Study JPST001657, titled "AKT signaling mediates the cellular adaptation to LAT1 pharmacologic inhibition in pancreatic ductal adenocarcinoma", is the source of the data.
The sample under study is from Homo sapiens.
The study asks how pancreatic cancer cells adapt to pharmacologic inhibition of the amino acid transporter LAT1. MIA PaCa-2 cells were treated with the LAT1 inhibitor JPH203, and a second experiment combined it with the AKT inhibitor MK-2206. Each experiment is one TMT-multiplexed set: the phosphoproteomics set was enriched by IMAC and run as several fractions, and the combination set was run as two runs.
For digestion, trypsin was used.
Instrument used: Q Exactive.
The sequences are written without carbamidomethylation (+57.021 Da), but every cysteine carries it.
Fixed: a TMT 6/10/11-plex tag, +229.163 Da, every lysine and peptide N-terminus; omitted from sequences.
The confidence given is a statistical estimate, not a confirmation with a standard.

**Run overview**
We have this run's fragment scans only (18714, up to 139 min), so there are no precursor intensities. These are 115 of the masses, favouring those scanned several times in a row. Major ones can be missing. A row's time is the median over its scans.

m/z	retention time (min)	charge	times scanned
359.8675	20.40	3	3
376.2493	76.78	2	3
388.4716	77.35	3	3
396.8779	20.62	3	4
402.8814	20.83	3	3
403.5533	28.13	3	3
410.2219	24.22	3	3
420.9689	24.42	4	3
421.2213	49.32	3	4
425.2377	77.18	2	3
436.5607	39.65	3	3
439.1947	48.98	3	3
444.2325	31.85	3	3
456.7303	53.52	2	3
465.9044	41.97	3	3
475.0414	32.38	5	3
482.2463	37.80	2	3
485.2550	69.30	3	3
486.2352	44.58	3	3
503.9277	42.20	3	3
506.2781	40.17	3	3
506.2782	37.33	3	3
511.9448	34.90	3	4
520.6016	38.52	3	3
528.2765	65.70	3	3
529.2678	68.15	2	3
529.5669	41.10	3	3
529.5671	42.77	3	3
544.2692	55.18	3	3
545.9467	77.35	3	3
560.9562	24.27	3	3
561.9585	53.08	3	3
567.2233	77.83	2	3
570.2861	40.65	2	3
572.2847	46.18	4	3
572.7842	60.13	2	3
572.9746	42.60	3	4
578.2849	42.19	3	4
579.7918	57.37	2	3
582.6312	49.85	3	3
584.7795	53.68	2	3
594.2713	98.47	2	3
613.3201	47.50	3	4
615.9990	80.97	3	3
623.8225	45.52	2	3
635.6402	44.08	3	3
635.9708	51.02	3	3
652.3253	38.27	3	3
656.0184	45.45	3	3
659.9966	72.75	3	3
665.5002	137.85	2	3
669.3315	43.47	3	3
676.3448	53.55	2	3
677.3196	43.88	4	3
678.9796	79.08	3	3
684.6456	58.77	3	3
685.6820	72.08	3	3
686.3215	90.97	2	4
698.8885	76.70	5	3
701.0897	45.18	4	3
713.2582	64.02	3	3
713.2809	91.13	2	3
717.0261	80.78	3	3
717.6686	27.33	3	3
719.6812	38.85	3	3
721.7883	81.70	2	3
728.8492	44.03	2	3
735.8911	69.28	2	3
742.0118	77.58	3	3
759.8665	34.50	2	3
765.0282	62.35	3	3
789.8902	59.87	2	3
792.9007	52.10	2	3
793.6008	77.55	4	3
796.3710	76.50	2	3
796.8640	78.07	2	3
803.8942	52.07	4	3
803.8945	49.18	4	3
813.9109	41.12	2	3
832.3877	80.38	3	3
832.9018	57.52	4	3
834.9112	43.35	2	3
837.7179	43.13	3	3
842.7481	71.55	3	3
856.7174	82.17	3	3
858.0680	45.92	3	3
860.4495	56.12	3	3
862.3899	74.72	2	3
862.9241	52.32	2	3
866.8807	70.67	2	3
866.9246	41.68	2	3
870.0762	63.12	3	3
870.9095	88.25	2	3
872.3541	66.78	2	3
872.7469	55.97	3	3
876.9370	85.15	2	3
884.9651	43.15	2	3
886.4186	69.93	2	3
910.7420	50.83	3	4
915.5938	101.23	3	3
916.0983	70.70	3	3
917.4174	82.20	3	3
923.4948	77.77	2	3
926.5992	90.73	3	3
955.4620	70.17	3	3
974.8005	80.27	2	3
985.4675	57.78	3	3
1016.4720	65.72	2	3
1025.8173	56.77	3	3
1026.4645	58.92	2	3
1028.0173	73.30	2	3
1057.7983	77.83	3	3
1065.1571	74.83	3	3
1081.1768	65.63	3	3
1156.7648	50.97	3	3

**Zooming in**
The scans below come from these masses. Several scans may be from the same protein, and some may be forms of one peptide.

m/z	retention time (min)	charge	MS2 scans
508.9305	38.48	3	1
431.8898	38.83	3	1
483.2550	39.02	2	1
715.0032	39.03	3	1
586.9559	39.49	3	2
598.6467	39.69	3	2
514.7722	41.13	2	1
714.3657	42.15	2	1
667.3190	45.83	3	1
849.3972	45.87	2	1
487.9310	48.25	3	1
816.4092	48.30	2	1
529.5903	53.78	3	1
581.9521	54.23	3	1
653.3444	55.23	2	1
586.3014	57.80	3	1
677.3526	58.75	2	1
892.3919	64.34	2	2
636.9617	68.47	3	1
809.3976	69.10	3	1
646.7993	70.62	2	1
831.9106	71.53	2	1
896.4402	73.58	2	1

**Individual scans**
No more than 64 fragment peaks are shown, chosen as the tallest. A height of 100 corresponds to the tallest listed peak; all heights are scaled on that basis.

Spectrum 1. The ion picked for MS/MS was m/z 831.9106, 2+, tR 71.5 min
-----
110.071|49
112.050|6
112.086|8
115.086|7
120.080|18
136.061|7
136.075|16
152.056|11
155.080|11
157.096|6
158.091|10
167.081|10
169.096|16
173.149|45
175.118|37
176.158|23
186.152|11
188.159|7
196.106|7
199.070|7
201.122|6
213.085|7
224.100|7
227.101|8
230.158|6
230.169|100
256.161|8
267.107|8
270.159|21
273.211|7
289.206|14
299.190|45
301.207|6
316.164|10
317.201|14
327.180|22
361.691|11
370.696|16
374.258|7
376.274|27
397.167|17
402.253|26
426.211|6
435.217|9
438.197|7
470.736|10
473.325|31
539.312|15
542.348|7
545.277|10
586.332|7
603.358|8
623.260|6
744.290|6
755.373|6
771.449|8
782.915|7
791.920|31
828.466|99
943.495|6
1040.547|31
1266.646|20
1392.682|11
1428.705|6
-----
Peak assignments:
175.118 y1 +R
603.358 y5
771.449 y7 +PA
828.466 y8 +G
943.495 y9 +D
1040.547 y10 +P
1266.646 y12 +PE
397.167 b1 +S(+79.97)
623.260 b3 +PE
158.091 y1-NH3
586.332 y5-NH3
782.915 precursor-H3PO4++
316.164 int PAF
438.197 int PDGPA
112.086 R-NH3 immonium
120.080 F immonium
230.169 cleaved tag
Top hit: S(+79.97)PEPDGPAPAFLR - 0.99
Source protein: Centrosomal protein of 170 kDa protein B (CEP170B, Q9Y4F5)

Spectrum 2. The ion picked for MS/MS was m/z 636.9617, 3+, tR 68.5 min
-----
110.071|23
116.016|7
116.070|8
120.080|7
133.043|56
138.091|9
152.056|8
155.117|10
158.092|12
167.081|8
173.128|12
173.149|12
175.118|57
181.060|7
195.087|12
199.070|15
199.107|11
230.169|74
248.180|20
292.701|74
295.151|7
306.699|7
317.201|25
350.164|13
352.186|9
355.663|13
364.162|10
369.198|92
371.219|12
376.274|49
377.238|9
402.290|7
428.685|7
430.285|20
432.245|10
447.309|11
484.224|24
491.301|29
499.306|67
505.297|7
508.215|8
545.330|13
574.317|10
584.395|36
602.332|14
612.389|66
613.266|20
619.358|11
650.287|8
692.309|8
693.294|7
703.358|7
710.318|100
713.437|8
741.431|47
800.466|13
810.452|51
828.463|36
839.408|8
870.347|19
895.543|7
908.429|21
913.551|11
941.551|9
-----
Peak assignments:
175.118 y1 +R
369.198 y3 +GH
484.224 y4 +D
613.266 y5 +E
710.318 y6 +P
355.663 y6++
870.347 y7 +C
317.201 b1 +S
430.285 b2 +L
839.408 b5 +S(+79.97)IE
158.092 y1-NH3
295.151 y2-NH3
692.309 y6-H2O
693.294 y6-NH3
499.306 b3-H3PO4
612.389 b4-H3PO4
741.431 b5-H3PO4
828.463 b6-H3PO4
908.429 b6-H2O
941.551 b7-H3PO4
402.290 a2
195.087 int GH
110.071 H immonium
133.043 C(cam) immonium
230.169 cleaved tag
Top hit: SLS(+79.97)IESLCPEDGHR - 0.99
Source protein: StAR-related lipid transfer protein 8 (STARD8, Q92502)

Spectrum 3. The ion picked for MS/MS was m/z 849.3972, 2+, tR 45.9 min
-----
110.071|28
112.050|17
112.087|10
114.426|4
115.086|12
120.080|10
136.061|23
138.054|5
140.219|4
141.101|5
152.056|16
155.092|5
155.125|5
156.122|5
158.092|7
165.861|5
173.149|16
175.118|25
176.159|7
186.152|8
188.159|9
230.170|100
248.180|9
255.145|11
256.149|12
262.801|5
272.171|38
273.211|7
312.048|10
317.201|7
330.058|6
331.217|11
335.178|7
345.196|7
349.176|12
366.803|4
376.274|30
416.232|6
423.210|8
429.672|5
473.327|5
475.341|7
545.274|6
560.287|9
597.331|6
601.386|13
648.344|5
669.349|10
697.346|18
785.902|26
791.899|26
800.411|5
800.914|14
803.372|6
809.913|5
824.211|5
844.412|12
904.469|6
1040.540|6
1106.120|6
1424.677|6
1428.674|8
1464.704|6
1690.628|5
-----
Peak assignments:
175.118 y1 +R
272.171 y2 +P
416.232 b2 +EG
560.287 b4 +GS
697.346 b5 +H
844.412 b6 +F
158.092 y1-NH3
255.145 y2-NH3
331.217 a1
669.349 a5
800.411 precursor-H3PO4++
110.071 H immonium
112.087 R-NH3 immonium
120.080 F immonium
230.170 cleaved tag
Top hit: EGGSHFINTSS(+79.97)PR - 0.85; else EGGSHFINT(+79.97)SSPR - 0.05; else EGGSHFINTS(+79.97)SPR - 0.05
The site of the modification is ambiguous.
Source protein: F-box-like/WD repeat-containing protein TBL1X (TBL1X, O60907)

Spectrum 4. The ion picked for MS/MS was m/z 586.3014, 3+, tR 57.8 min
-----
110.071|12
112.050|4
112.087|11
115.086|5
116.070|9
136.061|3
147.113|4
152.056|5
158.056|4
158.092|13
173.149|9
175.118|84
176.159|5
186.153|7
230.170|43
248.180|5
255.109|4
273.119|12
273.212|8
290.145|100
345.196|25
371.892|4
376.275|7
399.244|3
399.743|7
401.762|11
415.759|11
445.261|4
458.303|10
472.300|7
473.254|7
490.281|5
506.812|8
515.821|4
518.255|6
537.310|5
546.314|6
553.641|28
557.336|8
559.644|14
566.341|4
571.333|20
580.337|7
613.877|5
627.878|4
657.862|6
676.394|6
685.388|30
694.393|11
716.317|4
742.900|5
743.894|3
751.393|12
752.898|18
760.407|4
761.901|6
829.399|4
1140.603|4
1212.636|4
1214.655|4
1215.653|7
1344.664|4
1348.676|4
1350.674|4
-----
Peak assignments:
175.118 y1 +R
290.145 y2 +D
518.255 y4 +LD
345.196 b1 +D
473.254 b2 +Q
415.759 b3++ +K
472.300 b4++ +L
158.092 y1-NH3
273.119 y2-NH3
716.317 y6-H3PO4
829.399 y7-H3PO4
657.862 y9-H3PO4++
506.812 b5-H3PO4++
571.333 b6-H3PO4++
627.878 b7-H3PO4++
685.388 b8-H3PO4++
742.900 b9-H3PO4++
445.261 a2
553.641 precursor-H3PO4+++
112.087 R-NH3 immonium
230.170 cleaved tag
Top hit: DQKLS(+79.97)ELDDR - 0.99
Source protein: Vesicle-associated membrane protein 3 (VAMP3, Q15836) (or a close relative)

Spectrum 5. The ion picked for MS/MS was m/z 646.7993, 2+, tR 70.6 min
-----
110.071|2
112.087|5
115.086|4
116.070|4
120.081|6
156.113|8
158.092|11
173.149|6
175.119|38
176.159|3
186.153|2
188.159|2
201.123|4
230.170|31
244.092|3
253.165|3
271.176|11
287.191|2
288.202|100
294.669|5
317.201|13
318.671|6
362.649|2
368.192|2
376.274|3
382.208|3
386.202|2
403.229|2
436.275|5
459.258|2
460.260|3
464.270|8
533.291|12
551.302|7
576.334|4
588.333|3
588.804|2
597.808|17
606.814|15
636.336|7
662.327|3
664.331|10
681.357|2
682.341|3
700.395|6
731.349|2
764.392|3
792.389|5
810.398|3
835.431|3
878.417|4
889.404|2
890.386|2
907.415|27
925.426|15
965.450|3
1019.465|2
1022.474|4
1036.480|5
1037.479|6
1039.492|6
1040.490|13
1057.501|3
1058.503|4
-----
Peak assignments:
175.119 y1 +R
288.202 y2 +L
403.229 y3 +D
662.327 y5 +MQ
317.201 b1 +S
464.270 b2 +F
158.092 y1-NH3
271.176 y2-NH3
386.202 y3-NH3
731.349 y6-H3PO4
878.417 y7-H3PO4
533.291 b3-H3PO4
664.331 b4-H3PO4
792.389 b5-H3PO4
907.415 b6-H3PO4
436.275 a2
597.808 precursor-H3PO4++
244.092 int QD
112.087 R-NH3 immonium
120.081 F immonium
230.170 cleaved tag
Top hit: SFS(+79.97)MQDLR - 0.99
Source protein: Receptor expression-enhancing protein 4 (REEP4, Q9H6H4)

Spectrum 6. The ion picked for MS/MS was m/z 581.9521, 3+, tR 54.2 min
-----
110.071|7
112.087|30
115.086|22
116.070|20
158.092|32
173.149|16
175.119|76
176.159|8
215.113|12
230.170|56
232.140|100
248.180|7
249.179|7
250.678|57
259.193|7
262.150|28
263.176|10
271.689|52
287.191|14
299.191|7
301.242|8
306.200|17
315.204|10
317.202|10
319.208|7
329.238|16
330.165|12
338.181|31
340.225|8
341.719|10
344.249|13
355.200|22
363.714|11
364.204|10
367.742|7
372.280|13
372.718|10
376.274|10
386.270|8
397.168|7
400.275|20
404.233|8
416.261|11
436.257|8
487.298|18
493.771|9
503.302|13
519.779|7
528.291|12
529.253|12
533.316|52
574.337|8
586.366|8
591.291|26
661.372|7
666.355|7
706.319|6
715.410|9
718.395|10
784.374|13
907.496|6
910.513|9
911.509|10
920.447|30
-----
Peak assignments:
175.119 y1 +R
232.140 y2 +G
591.291 y5 +IMD
706.319 y6 +D
386.270 b1 +R
271.689 b2++ +R
315.204 b3++ +S
372.718 b4++ +N(+0.98)
158.092 y1-NH3
215.113 y2-NH3
263.176 b2-NH3++
306.200 b3-H2O++
363.714 b4-H2O++
364.204 b4-NH3++
528.291 b7-H3PO4++
112.087 R-NH3 immonium
230.170 cleaved tag
Top hit: RRSN(+0.98)T(+79.97)LDIMDGR - 0.60; else RRS(+79.97)NTLDIMDGR via the M+1 peak - 0.10
Source protein: Protein furry homolog-like (FRYL, O94915), if the peptide is right

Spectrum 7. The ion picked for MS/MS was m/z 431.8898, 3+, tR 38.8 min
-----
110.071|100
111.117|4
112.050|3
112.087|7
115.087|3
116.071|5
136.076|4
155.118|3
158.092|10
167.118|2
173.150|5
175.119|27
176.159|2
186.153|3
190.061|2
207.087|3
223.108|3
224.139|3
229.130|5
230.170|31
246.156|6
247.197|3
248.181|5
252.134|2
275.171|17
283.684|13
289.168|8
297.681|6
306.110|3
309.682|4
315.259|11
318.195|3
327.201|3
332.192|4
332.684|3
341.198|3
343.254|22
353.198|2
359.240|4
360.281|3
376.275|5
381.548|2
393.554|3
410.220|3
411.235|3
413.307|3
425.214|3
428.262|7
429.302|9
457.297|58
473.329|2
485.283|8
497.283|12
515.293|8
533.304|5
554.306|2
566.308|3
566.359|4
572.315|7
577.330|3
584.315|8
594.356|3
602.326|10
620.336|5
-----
Peak assignments:
175.119 y1 +R
246.156 y2 +A
359.240 y3 +L
533.304 y5 +SS
343.254 b1 +I
457.297 b2 +N
594.356 b3 +H
297.681 b3++
158.092 y1-NH3
229.130 y2-NH3
428.262 y4-H2O
515.293 y5-H2O
602.326 y6-H3PO4
577.330 b3-NH3
289.168 b3-NH3++
332.192 b4-H3PO4++
315.259 a1
429.302 a2
566.359 a3
110.071 H immonium
112.087 R-NH3 immonium
230.170 cleaved tag
Top hit: INHS(+79.97)SSLAR - 0.50; else INHSSS(+79.97)LAR - 0.40; else INHSS(+79.97)SLAR - 0.10
The site of the modification is ambiguous.
Source protein: Protein furry homolog-like (FRYL, O94915)

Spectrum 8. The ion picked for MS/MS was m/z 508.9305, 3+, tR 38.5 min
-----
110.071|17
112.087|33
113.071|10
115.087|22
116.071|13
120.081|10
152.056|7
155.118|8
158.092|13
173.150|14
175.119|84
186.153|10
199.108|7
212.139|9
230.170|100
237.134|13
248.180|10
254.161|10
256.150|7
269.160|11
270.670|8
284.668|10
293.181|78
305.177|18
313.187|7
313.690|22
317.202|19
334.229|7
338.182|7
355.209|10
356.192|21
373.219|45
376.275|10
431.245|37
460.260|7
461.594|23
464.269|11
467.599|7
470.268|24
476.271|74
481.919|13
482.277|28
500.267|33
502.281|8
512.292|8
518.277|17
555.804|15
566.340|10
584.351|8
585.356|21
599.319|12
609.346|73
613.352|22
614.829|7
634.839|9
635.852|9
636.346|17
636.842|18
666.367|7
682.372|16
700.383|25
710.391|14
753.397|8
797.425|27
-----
Peak assignments:
175.119 y1 +R
373.219 y3 +PT
313.690 y5++ +PR
464.269 y8++ +LST
317.202 b1 +S
431.245 b2 +N
158.092 y1-NH3
355.209 y3-H2O
356.192 y3-NH3
512.292 y4-NH3
609.346 y5-NH3
305.177 y5-NH3++
710.391 y6-NH3
797.425 y7-NH3
555.804 y10-H3PO4++
500.267 b3-H3PO4
613.352 b4-H3PO4
700.383 b5-H3PO4
476.271 precursor-H3PO4+++
199.108 int TP
254.161 int PR
112.087 R-NH3 immonium
230.170 cleaved tag
Top hit: SNS(+79.97)LSTPRPTR - 0.70; else SNSLS(+79.97)TPRPTR - 0.20; else SNSLST(+79.97)PRPTR - 0.05
The site of the modification is ambiguous.
Source protein: Centrosomal protein of 170 kDa protein B (CEP170B, Q9Y4F5)

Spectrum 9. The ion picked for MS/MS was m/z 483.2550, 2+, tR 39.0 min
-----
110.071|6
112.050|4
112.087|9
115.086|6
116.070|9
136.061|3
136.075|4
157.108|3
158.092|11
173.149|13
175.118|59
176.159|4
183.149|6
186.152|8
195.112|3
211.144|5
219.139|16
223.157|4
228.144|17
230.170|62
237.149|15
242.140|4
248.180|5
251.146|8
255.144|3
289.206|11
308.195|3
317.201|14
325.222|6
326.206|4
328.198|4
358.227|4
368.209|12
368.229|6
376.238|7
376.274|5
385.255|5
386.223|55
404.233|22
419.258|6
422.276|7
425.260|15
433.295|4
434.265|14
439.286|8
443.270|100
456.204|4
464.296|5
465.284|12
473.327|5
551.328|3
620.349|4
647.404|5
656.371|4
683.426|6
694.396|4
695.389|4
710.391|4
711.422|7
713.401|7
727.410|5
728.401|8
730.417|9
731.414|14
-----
Peak assignments: none made
Top hit: unassigned

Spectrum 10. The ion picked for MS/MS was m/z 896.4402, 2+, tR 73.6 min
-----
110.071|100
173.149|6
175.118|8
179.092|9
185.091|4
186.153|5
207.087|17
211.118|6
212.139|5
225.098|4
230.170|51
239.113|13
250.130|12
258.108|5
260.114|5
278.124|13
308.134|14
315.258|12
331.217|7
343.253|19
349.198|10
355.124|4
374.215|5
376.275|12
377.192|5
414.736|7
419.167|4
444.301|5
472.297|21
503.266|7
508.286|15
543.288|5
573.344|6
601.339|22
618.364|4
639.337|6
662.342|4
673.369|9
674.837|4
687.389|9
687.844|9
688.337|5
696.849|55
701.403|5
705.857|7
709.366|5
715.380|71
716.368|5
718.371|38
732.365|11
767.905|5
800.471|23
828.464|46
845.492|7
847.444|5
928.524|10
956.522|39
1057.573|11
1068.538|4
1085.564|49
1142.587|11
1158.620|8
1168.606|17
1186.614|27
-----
Peak assignments:
343.253 b1 +L
472.297 b2 +E
601.339 b3 +E
715.380 b4 +N
828.464 b5 +L
956.522 b6 +Q
1085.564 b7 +E
1186.614 b8 +T
662.342 b9++ +H
508.286 y5-H3PO4
1068.538 b7-NH3
1168.606 b8-H2O
696.849 b10-H3PO4++
732.365 b11-H3PO4++
315.258 a1
444.301 a2
573.344 a3
687.389 a4
800.471 a5
928.524 a6
1057.573 a7
1158.620 a8
847.444 precursor-H3PO4++
211.118 int TH-CO
239.113 int TH
258.108 int QE
110.071 H immonium
230.170 cleaved tag
Top hit: LEENLQETHS(+79.97)AVL - 0.99
Source protein: Solute carrier family 35 member F2 (SLC35F2, Q8IXU6)

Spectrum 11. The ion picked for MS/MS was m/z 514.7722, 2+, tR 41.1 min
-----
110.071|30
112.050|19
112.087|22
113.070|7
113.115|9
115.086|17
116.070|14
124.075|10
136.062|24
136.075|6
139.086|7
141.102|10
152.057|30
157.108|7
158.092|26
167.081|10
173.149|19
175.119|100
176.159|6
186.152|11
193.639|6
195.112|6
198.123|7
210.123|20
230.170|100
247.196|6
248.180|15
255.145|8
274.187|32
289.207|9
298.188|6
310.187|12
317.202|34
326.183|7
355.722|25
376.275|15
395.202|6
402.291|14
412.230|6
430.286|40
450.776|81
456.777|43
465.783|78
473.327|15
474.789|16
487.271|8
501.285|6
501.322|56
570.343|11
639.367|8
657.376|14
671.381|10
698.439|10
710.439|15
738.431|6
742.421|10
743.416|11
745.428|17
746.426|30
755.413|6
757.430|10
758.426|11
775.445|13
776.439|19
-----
Peak assignments:
175.119 y1 +R
274.187 y2 +V
317.202 b1 +S
430.286 b2 +I
501.322 b3 +A
157.108 y1-H2O
158.092 y1-NH3
570.343 b4-H2O
657.376 b5-H3PO4
289.207 a1
402.291 a2
473.327 a3
465.783 precursor-H3PO4++
112.087 R-NH3 immonium
230.170 cleaved tag
Top hit: SIASS(+79.97)VR - 0.80; else SIAS(+79.97)SVR - 0.15
The site of the modification is ambiguous.
Source protein: Protein KRI1 homolog (KRI1, Q8N9T8)

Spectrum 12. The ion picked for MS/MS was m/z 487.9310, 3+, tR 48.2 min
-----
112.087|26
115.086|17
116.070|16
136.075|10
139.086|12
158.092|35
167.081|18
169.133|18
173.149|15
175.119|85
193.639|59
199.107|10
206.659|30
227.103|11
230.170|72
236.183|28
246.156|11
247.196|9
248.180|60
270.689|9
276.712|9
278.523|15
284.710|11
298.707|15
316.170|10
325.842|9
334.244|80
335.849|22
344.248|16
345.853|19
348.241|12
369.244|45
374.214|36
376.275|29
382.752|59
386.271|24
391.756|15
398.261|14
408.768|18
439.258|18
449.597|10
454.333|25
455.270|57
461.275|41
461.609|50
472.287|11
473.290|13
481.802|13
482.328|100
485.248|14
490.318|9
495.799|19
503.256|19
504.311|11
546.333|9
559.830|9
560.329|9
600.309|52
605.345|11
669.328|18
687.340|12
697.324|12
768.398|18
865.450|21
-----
Peak assignments:
175.119 y1 +R
246.156 y2 +A
374.214 y3 +Q
503.256 y4 +E
600.309 y5 +P
386.271 b1 +R
193.639 b1++
298.707 b3++ +IP
348.241 b4++ +V
158.092 y1-NH3
485.248 y4-H2O
669.328 y6-H3PO4
768.398 y7-H3PO4
865.450 y8-H3PO4
482.328 b2-NH3
382.752 b5-H3PO4++
495.799 b7-H3PO4++
559.830 b8-H3PO4++
455.270 precursor-H3PO4+++
199.107 int PE-CO
227.103 int PE
112.087 R-NH3 immonium
230.170 cleaved tag
560.329 b8-H3PO4++ isotope
Top hit: RIPVS(+79.97)PEQAR - 0.99
Source protein: Actin-related protein 8 (ACTR8, Q9H981)

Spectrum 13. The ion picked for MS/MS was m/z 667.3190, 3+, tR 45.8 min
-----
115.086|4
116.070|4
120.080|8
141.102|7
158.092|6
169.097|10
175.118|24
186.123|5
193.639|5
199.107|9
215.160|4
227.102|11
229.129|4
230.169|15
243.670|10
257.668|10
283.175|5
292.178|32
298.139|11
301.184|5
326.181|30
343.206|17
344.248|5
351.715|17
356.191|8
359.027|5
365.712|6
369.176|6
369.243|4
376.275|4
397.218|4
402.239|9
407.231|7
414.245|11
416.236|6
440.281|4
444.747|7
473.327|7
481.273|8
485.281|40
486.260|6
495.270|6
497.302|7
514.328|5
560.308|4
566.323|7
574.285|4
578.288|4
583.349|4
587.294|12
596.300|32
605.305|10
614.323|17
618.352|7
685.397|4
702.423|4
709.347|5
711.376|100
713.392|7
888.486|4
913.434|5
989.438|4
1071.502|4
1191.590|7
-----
Peak assignments:
175.118 y1 +R
343.206 y3 +PA
414.245 y4 +A
485.281 y5 +A
614.323 y6 +E
711.376 y7 +P
356.191 y7++
913.434 y9 +SD
1071.502 y11 +GT
193.639 b1++ +R
514.328 b3 +AG
257.668 b3++
158.092 y1-NH3
229.129 y2-NH3
326.181 y3-NH3
397.218 y4-NH3
440.281 b2-NH3
497.302 b3-NH3
583.349 b4-H3PO4
292.178 b4-H3PO4++
365.712 b5-H3PO4++
416.236 b6-H3PO4++
888.486 b7-H3PO4
444.747 b7-H3PO4++
495.270 b8-H3PO4++
1191.590 b10-H3PO4
596.300 b10-H3PO4++
709.347 b12-H3PO4++
141.102 int AP-CO
169.097 int AP
199.107 int PE-CO
227.102 int PE
298.139 int PEA
369.176 int PEAA
120.080 F immonium
230.169 cleaved tag
Top hit: RAGS(+79.97)FTGTSDPEAAPAR - 0.98
Source protein: Centrosomal protein of 170 kDa protein B (CEP170B, Q9Y4F5)

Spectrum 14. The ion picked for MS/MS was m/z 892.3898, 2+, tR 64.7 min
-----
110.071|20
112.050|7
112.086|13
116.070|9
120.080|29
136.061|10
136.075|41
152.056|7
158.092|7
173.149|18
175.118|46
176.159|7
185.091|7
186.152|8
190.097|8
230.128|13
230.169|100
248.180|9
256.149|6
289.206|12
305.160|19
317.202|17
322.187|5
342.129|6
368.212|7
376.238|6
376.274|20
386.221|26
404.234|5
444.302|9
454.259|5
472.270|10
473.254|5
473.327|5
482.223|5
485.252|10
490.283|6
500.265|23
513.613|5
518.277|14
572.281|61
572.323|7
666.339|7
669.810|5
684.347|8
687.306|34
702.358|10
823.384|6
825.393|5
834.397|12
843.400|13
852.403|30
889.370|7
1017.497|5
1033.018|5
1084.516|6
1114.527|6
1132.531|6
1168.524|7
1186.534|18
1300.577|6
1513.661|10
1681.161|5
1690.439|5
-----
Peak assignments:
175.118 y1 +R
322.187 y2 +F
485.252 y3 +Y
572.281 y4 +S
687.306 y5 +D
889.370 y7 +SD
1186.534 y10 +PSI
1300.577 y11 +N
317.202 b1 +S
158.092 y1-NH3
305.160 y2-NH3
1168.524 y10-H2O
386.221 b2-H3PO4
500.265 b3-H3PO4
684.347 b5-H3PO4
1114.527 b9-H3PO4
289.206 a1
843.400 precursor-H3PO4++
185.091 int PS
112.086 R-NH3 immonium
120.080 F immonium
136.075 Y immonium
230.169 cleaved tag
Top hit: SS(+79.97)NPSISDDSYFR - 0.35; else SSNPS(+79.97)ISDDSYFR - 0.30; else SSNPSIS(+79.97)DDSYFR - 0.30
The site of the modification is ambiguous.
Source protein: SURP and G-patch domain-containing protein 2 (SUGP2, Q8IX01)

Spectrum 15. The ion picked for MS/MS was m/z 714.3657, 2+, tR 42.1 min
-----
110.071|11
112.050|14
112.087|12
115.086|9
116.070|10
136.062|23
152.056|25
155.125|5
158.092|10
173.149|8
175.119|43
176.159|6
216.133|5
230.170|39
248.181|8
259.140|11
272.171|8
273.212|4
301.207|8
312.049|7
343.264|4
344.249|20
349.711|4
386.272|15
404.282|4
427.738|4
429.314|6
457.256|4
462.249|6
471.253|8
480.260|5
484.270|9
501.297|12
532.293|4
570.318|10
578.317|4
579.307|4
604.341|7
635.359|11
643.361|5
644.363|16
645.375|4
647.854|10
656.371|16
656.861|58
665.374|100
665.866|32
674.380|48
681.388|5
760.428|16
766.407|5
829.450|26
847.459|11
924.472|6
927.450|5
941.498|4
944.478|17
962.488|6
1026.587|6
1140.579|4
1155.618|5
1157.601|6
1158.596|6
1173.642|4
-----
Peak assignments:
175.119 y1 +R
604.341 y6
760.428 y8 +GV
386.272 b1 +R
501.297 b2 +D
158.092 y1-NH3
259.140 y2-NH3
829.450 y9-H3PO4
944.478 y10-H3PO4
484.270 b2-NH3
570.318 b3-H3PO4
427.738 b7-H3PO4++
941.498 b8-H3PO4
471.253 b8-H3PO4++
578.317 b10-H3PO4++
665.374 precursor-H3PO4++
112.087 R-NH3 immonium
230.170 cleaved tag
Top hit: RDS(+79.97)GVGASLTR - 0.99
Source protein: StAR-related lipid transfer protein 8 (STARD8, Q92502) (or a close relative)

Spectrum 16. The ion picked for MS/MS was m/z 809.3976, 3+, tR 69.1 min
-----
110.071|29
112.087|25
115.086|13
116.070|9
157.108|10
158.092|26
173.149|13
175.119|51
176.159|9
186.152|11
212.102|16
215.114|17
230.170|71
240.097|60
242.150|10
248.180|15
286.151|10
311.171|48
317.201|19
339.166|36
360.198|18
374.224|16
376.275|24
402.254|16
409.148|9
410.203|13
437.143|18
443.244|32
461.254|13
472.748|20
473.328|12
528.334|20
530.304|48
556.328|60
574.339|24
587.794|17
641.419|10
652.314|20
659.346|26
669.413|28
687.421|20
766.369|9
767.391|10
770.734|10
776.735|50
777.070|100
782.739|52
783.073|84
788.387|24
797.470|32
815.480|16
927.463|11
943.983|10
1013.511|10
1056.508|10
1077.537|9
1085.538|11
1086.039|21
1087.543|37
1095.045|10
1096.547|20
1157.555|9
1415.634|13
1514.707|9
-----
Peak assignments:
175.119 y1 +R
360.198 y4 +GAG
530.304 y6 +GL
659.346 y7 +E
788.387 y8 +E
472.748 y9++ +R
587.794 y11++ +TE
652.314 y12++ +E
766.369 y14++ +VE
317.201 b1 +S
374.224 b2 +G
767.391 b5 +S(+79.97)LL
157.108 y1-H2O
158.092 y1-NH3
215.114 y2-NH3
286.151 y3-NH3
927.463 y9-NH3
1056.508 y10-NH3
1157.555 y11-NH3
1415.634 y13-NH3
1514.707 y14-NH3
443.244 b3-H3PO4
556.328 b4-H3PO4
669.413 b5-H3PO4
797.470 b6-H3PO4
1013.511 b17-H3PO4++
1077.537 b19-H3PO4++
776.735 precursor-H3PO4+++
242.150 int LGA
112.087 R-NH3 immonium
230.170 cleaved tag
777.070 precursor-H3PO4+++ isotope
Top hit: SGS(+79.97)LLQVEETEREEGLGAGR - 0.99
Source protein: Protein phosphatase Slingshot homolog 1 (SSH1, Q8WYL5)

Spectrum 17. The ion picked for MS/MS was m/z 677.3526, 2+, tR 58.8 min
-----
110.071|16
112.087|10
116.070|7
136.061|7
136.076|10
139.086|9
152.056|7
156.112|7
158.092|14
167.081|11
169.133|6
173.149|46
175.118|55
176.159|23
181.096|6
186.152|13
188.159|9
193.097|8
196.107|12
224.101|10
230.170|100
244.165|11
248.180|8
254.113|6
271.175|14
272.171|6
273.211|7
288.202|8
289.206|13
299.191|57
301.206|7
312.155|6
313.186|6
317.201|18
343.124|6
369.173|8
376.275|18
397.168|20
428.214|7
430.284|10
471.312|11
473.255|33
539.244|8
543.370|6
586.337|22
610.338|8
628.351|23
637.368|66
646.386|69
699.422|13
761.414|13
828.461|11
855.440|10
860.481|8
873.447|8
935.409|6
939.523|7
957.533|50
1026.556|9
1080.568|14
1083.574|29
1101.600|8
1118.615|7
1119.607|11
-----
Peak assignments:
175.118 y1 +R
288.202 y2 +L
646.386 y6
761.414 y7 +D
860.481 y8 +V
957.533 y9 +P
397.168 b1 +S(+79.97)
158.092 y1-NH3
271.175 y2-NH3
939.523 y9-H2O
610.338 b4-H3PO4
855.440 b7-H3PO4
935.409 b7-H2O
369.173 a1
312.155 int PVD
112.087 R-NH3 immonium
230.170 cleaved tag
Top hit: S(+79.97)PVDSGTILR - 0.99
Source protein: Centromere protein F (CENPF, P49454)

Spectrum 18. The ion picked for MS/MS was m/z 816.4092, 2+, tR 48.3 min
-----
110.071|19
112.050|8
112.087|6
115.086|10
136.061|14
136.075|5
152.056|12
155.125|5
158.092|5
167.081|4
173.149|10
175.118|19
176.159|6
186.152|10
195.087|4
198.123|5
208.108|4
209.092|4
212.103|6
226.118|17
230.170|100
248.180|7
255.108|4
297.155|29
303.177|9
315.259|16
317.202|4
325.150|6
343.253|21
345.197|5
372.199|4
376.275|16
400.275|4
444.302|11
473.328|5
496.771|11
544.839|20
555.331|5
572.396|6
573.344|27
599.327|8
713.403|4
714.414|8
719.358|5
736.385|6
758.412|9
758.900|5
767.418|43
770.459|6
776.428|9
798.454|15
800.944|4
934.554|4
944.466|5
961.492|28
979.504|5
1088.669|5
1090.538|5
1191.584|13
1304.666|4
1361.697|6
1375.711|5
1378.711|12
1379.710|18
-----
Peak assignments:
175.118 y1 +R
303.177 y2 +Q
343.253 b1 +L
444.302 b2 +T
573.344 b3 +E
798.454 b5 +PQ
496.771 b7++ +HG
158.092 y1-NH3
372.199 y3-H3PO4
599.327 y6-H3PO4
736.385 y7-H3PO4
961.492 y9-H3PO4
1090.538 y10-H3PO4
1191.584 y11-H3PO4
555.331 b3-H2O
315.259 a1
770.459 a5
767.418 precursor-H3PO4++
110.071 H immonium
112.087 R-NH3 immonium
230.170 cleaved tag
Top hit: LTEPQHGLGS(+79.97)QR - 0.99
Source protein: Stromal interaction molecule 1 (STIM1, Q13586)

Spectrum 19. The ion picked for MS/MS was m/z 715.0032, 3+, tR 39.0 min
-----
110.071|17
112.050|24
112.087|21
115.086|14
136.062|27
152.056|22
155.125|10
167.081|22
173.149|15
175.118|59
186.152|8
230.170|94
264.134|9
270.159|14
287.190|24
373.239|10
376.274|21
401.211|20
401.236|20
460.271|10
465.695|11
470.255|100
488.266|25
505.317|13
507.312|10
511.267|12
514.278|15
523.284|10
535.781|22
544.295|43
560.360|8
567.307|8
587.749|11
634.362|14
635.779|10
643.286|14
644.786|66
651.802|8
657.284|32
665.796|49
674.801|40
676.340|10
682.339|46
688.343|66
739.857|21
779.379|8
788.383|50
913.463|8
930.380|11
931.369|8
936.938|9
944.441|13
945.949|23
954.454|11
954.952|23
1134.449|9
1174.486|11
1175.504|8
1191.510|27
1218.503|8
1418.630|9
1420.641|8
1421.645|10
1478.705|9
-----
Peak assignments:
376.274 y1 +K
505.317 y2 +E
634.362 y3 +E
511.267 y6++ +ACR
1478.705 y11
739.857 y11++
788.383 y12++ +P
287.190 b1 +G
401.236 b2 +N
779.379 y12-H2O++
470.255 b3-H3PO4
567.307 b4-H3PO4
373.239 a2
682.339 precursor-H3PO4+++
112.087 R-NH3 immonium
230.170 cleaved tag
Top hit: GNS(+79.97)PPSSGEACREEK - 0.95
Source protein: N-alpha-acetyltransferase 10 (NAA10, P41227)

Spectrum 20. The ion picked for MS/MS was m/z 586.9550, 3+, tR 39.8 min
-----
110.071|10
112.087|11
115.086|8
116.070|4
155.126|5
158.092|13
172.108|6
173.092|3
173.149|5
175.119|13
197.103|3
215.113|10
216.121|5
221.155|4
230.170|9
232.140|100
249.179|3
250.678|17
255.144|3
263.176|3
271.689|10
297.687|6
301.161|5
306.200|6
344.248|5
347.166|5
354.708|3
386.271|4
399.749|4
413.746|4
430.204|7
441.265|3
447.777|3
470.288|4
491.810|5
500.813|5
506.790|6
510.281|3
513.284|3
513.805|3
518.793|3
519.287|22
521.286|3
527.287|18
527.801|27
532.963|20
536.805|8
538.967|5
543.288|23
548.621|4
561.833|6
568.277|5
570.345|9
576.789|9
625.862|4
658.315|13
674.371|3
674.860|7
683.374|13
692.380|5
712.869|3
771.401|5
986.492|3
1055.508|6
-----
Peak assignments:
175.119 y1 +R
232.140 y2 +G
347.166 y3 +D
386.271 b1 +R
271.689 b2++ +R
576.789 b7++
158.092 y1-NH3
215.113 y2-NH3
430.204 y4-CH4SO
543.288 y5-CH4SO
658.315 y6-CH4SO
771.401 y7-CH4SO
986.492 y9-CH4SO
263.176 b2-NH3++
306.200 b3-H3PO4++
413.746 b5-H3PO4++
470.288 b6-H3PO4++
527.801 b7-H3PO4++
568.277 b7-NH3++
112.087 R-NH3 immonium
230.170 cleaved tag
Top hit: RRS(+79.97)NTLDIM(+15.99)DGR - 0.90; else RRSNT(+79.97)LDIM(+15.99)DGR - 0.05
The site of the modification is ambiguous.
Source protein: Protein furry homolog-like (FRYL, O94915)

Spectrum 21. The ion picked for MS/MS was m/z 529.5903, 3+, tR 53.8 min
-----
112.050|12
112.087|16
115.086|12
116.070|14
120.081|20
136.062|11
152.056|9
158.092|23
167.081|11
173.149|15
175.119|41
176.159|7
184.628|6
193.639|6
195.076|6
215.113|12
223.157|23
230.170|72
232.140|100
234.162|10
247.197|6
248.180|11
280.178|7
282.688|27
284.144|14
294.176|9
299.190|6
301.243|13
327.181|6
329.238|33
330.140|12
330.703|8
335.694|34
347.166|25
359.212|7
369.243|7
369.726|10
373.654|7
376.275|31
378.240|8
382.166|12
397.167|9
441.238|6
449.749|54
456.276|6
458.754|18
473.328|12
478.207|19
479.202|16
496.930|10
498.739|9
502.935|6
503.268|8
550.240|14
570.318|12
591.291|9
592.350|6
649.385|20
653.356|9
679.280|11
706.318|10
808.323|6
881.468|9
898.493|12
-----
Against scan 20, the neutral mass is about 172.09 Da lighter. Shared peaks include that scan's y1, y2 and y3.
Peak assignments:
175.119 y1 +R
232.140 y2 +G
347.166 y3 +D
478.207 y4 +M
591.291 y5 +I
706.318 y6 +D
193.639 b1++ +R
294.176 b3++ +SN
498.739 b6++ +T(+79.97)LD
158.092 y1-NH3
215.113 y2-NH3
330.140 y3-NH3
456.276 b2-NH3
570.318 b3-NH3
335.694 b4-H3PO4++
898.493 b6-H3PO4
449.749 b6-H3PO4++
496.930 precursor-H3PO4+++
112.087 R-NH3 immonium
230.170 cleaved tag
Top hit: RSNT(+79.97)LDIMDGR - 0.99
Source protein: Protein furry homolog-like (FRYL, O94915)

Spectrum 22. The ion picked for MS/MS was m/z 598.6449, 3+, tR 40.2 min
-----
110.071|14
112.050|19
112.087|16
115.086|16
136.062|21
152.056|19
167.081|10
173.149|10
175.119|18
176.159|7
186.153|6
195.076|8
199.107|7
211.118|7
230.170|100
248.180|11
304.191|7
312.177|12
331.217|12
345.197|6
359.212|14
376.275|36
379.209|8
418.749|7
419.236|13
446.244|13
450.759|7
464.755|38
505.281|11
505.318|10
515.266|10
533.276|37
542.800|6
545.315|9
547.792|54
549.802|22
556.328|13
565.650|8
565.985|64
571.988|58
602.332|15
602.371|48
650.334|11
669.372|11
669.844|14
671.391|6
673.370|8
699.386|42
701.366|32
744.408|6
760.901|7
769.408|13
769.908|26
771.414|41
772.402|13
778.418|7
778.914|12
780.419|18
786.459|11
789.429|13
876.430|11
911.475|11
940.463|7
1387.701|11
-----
Peak assignments:
376.275 y1 +K
505.318 y2 +E
602.371 y3 +P
359.212 b1 +E
446.244 b2 +S
533.276 b3 +S
701.366 b5 +PA
772.402 b6 +A
464.755 b7++ +R
671.391 y4-H3PO4
669.372 y11-H3PO4++
515.266 b3-H2O
911.475 b7-NH3
547.792 b9-H3PO4++
331.217 a1
505.281 a3
673.370 a5
744.408 a6
565.985 precursor-H3PO4+++
112.087 R-NH3 immonium
230.170 cleaved tag
Top hit: ESSPAARPS(+79.97)PEK - 0.99
Source protein: Centrosomal protein of 170 kDa protein B (CEP170B, Q9Y4F5)

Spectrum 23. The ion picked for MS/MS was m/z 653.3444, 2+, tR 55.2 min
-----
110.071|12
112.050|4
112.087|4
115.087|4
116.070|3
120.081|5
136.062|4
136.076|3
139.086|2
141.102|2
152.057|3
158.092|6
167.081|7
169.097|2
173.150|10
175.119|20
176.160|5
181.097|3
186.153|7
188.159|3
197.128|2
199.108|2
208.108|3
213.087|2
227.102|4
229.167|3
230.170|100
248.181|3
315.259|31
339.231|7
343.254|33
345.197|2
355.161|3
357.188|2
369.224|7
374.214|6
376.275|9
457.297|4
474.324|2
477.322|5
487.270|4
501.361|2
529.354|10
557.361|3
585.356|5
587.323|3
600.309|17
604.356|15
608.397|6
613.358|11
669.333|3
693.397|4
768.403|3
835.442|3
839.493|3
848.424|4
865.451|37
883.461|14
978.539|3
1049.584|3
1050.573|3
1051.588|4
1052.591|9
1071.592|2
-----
Relative to scan 12, the neutral mass is about 156.10 Da lighter. Recurring here: scan 12's y1, y3 and y5.
Peak assignments:
175.119 y1 +R
374.214 y3 +QA
600.309 y5 +PE
343.254 b1 +I
158.092 y1-NH3
357.188 y3-NH3
669.333 y6-H3PO4
768.403 y7-H3PO4
865.451 y8-H3PO4
608.397 b4-H3PO4
315.259 a1
604.356 precursor-H3PO4++
355.161 int PEQ
112.087 R-NH3 immonium
230.170 cleaved tag
Top hit: IPVS(+79.97)PEQAR - 0.99
Source protein: Actin-related protein 8 (ACTR8, Q9H981)

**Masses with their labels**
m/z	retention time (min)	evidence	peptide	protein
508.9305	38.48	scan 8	SNS(+79.97)LSTPRPTR (site uncertain)	CEP170B
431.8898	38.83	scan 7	INHS(+79.97)SSLAR (site uncertain)	FRYL
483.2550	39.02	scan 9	unlabelled	-
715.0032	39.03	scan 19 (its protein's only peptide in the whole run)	GNS(+79.97)PPSSGEACREEK	NAA10 (rests on one peptide)
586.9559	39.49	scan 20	RRS(+79.97)NTLDIM(+15.99)DGR (site uncertain)	FRYL
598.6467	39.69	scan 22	ESSPAARPS(+79.97)PEK	CEP170B
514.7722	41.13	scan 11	SIASS(+79.97)VR (site uncertain)	KRI1
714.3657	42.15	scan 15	RDS(+79.97)GVGASLTR	STARD8 (or a close relative)
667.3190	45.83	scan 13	RAGS(+79.97)FTGTSDPEAAPAR	CEP170B
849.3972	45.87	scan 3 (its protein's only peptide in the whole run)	EGGSHFINTSS(+79.97)PR (site uncertain)	TBL1X (rests on one peptide)
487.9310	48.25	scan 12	RIPVS(+79.97)PEQAR	ACTR8
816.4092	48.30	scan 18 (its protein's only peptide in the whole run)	LTEPQHGLGS(+79.97)QR	STIM1 (rests on one peptide)
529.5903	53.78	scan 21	RSNT(+79.97)LDIMDGR	FRYL
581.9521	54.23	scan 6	RRSN(+0.98)T(+79.97)LDIMDGR (uncertain)	FRYL, if the peptide is right
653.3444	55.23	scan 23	IPVS(+79.97)PEQAR	ACTR8
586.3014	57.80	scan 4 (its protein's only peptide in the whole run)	DQKLS(+79.97)ELDDR	VAMP3 (or a close relative) (rests on one peptide)
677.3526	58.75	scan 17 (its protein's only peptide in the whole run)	S(+79.97)PVDSGTILR	CENPF (rests on one peptide)
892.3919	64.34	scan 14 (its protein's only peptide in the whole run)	SS(+79.97)NPSISDDSYFR (site uncertain)	SUGP2 (rests on one peptide)
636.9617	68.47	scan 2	SLS(+79.97)IESLCPEDGHR	STARD8
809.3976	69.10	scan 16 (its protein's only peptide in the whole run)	SGS(+79.97)LLQVEETEREEGLGAGR	SSH1 (rests on one peptide)
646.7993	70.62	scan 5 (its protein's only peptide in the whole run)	SFS(+79.97)MQDLR	REEP4 (rests on one peptide)
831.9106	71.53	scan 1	S(+79.97)PEPDGPAPAFLR	CEP170B
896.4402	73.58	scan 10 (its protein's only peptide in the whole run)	LEENLQETHS(+79.97)AVL	SLC35F2 (rests on one peptide)

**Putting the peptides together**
- Scans 1, 8, 13 and 22: 4 peptides of Centrosomal protein of 170 kDa protein B (CEP170B, Q9Y4F5). These scans cover residues 510-521, 853-865, 1112-1122 and 1176-1192 of its 1589 residues.
- Scans 2 and 15: 2 peptides of StAR-related lipid transfer protein 8 (STARD8, Q92502). These scans cover residues 233-246 and 479-489 of its 1023 residues. 1 of the peptides could also come from a close relative.
- Scans 7, 20 and 21: 3 peptides of Protein furry homolog-like (FRYL, O94915). These scans cover residues 1955-1975 of its 3013 residues. Scan 6 may belong here too.
- Scans 12 and 23: 2 peptides of Actin-related protein 8 (ACTR8, Q9H981). These scans cover residues 128-137 of its 624 residues.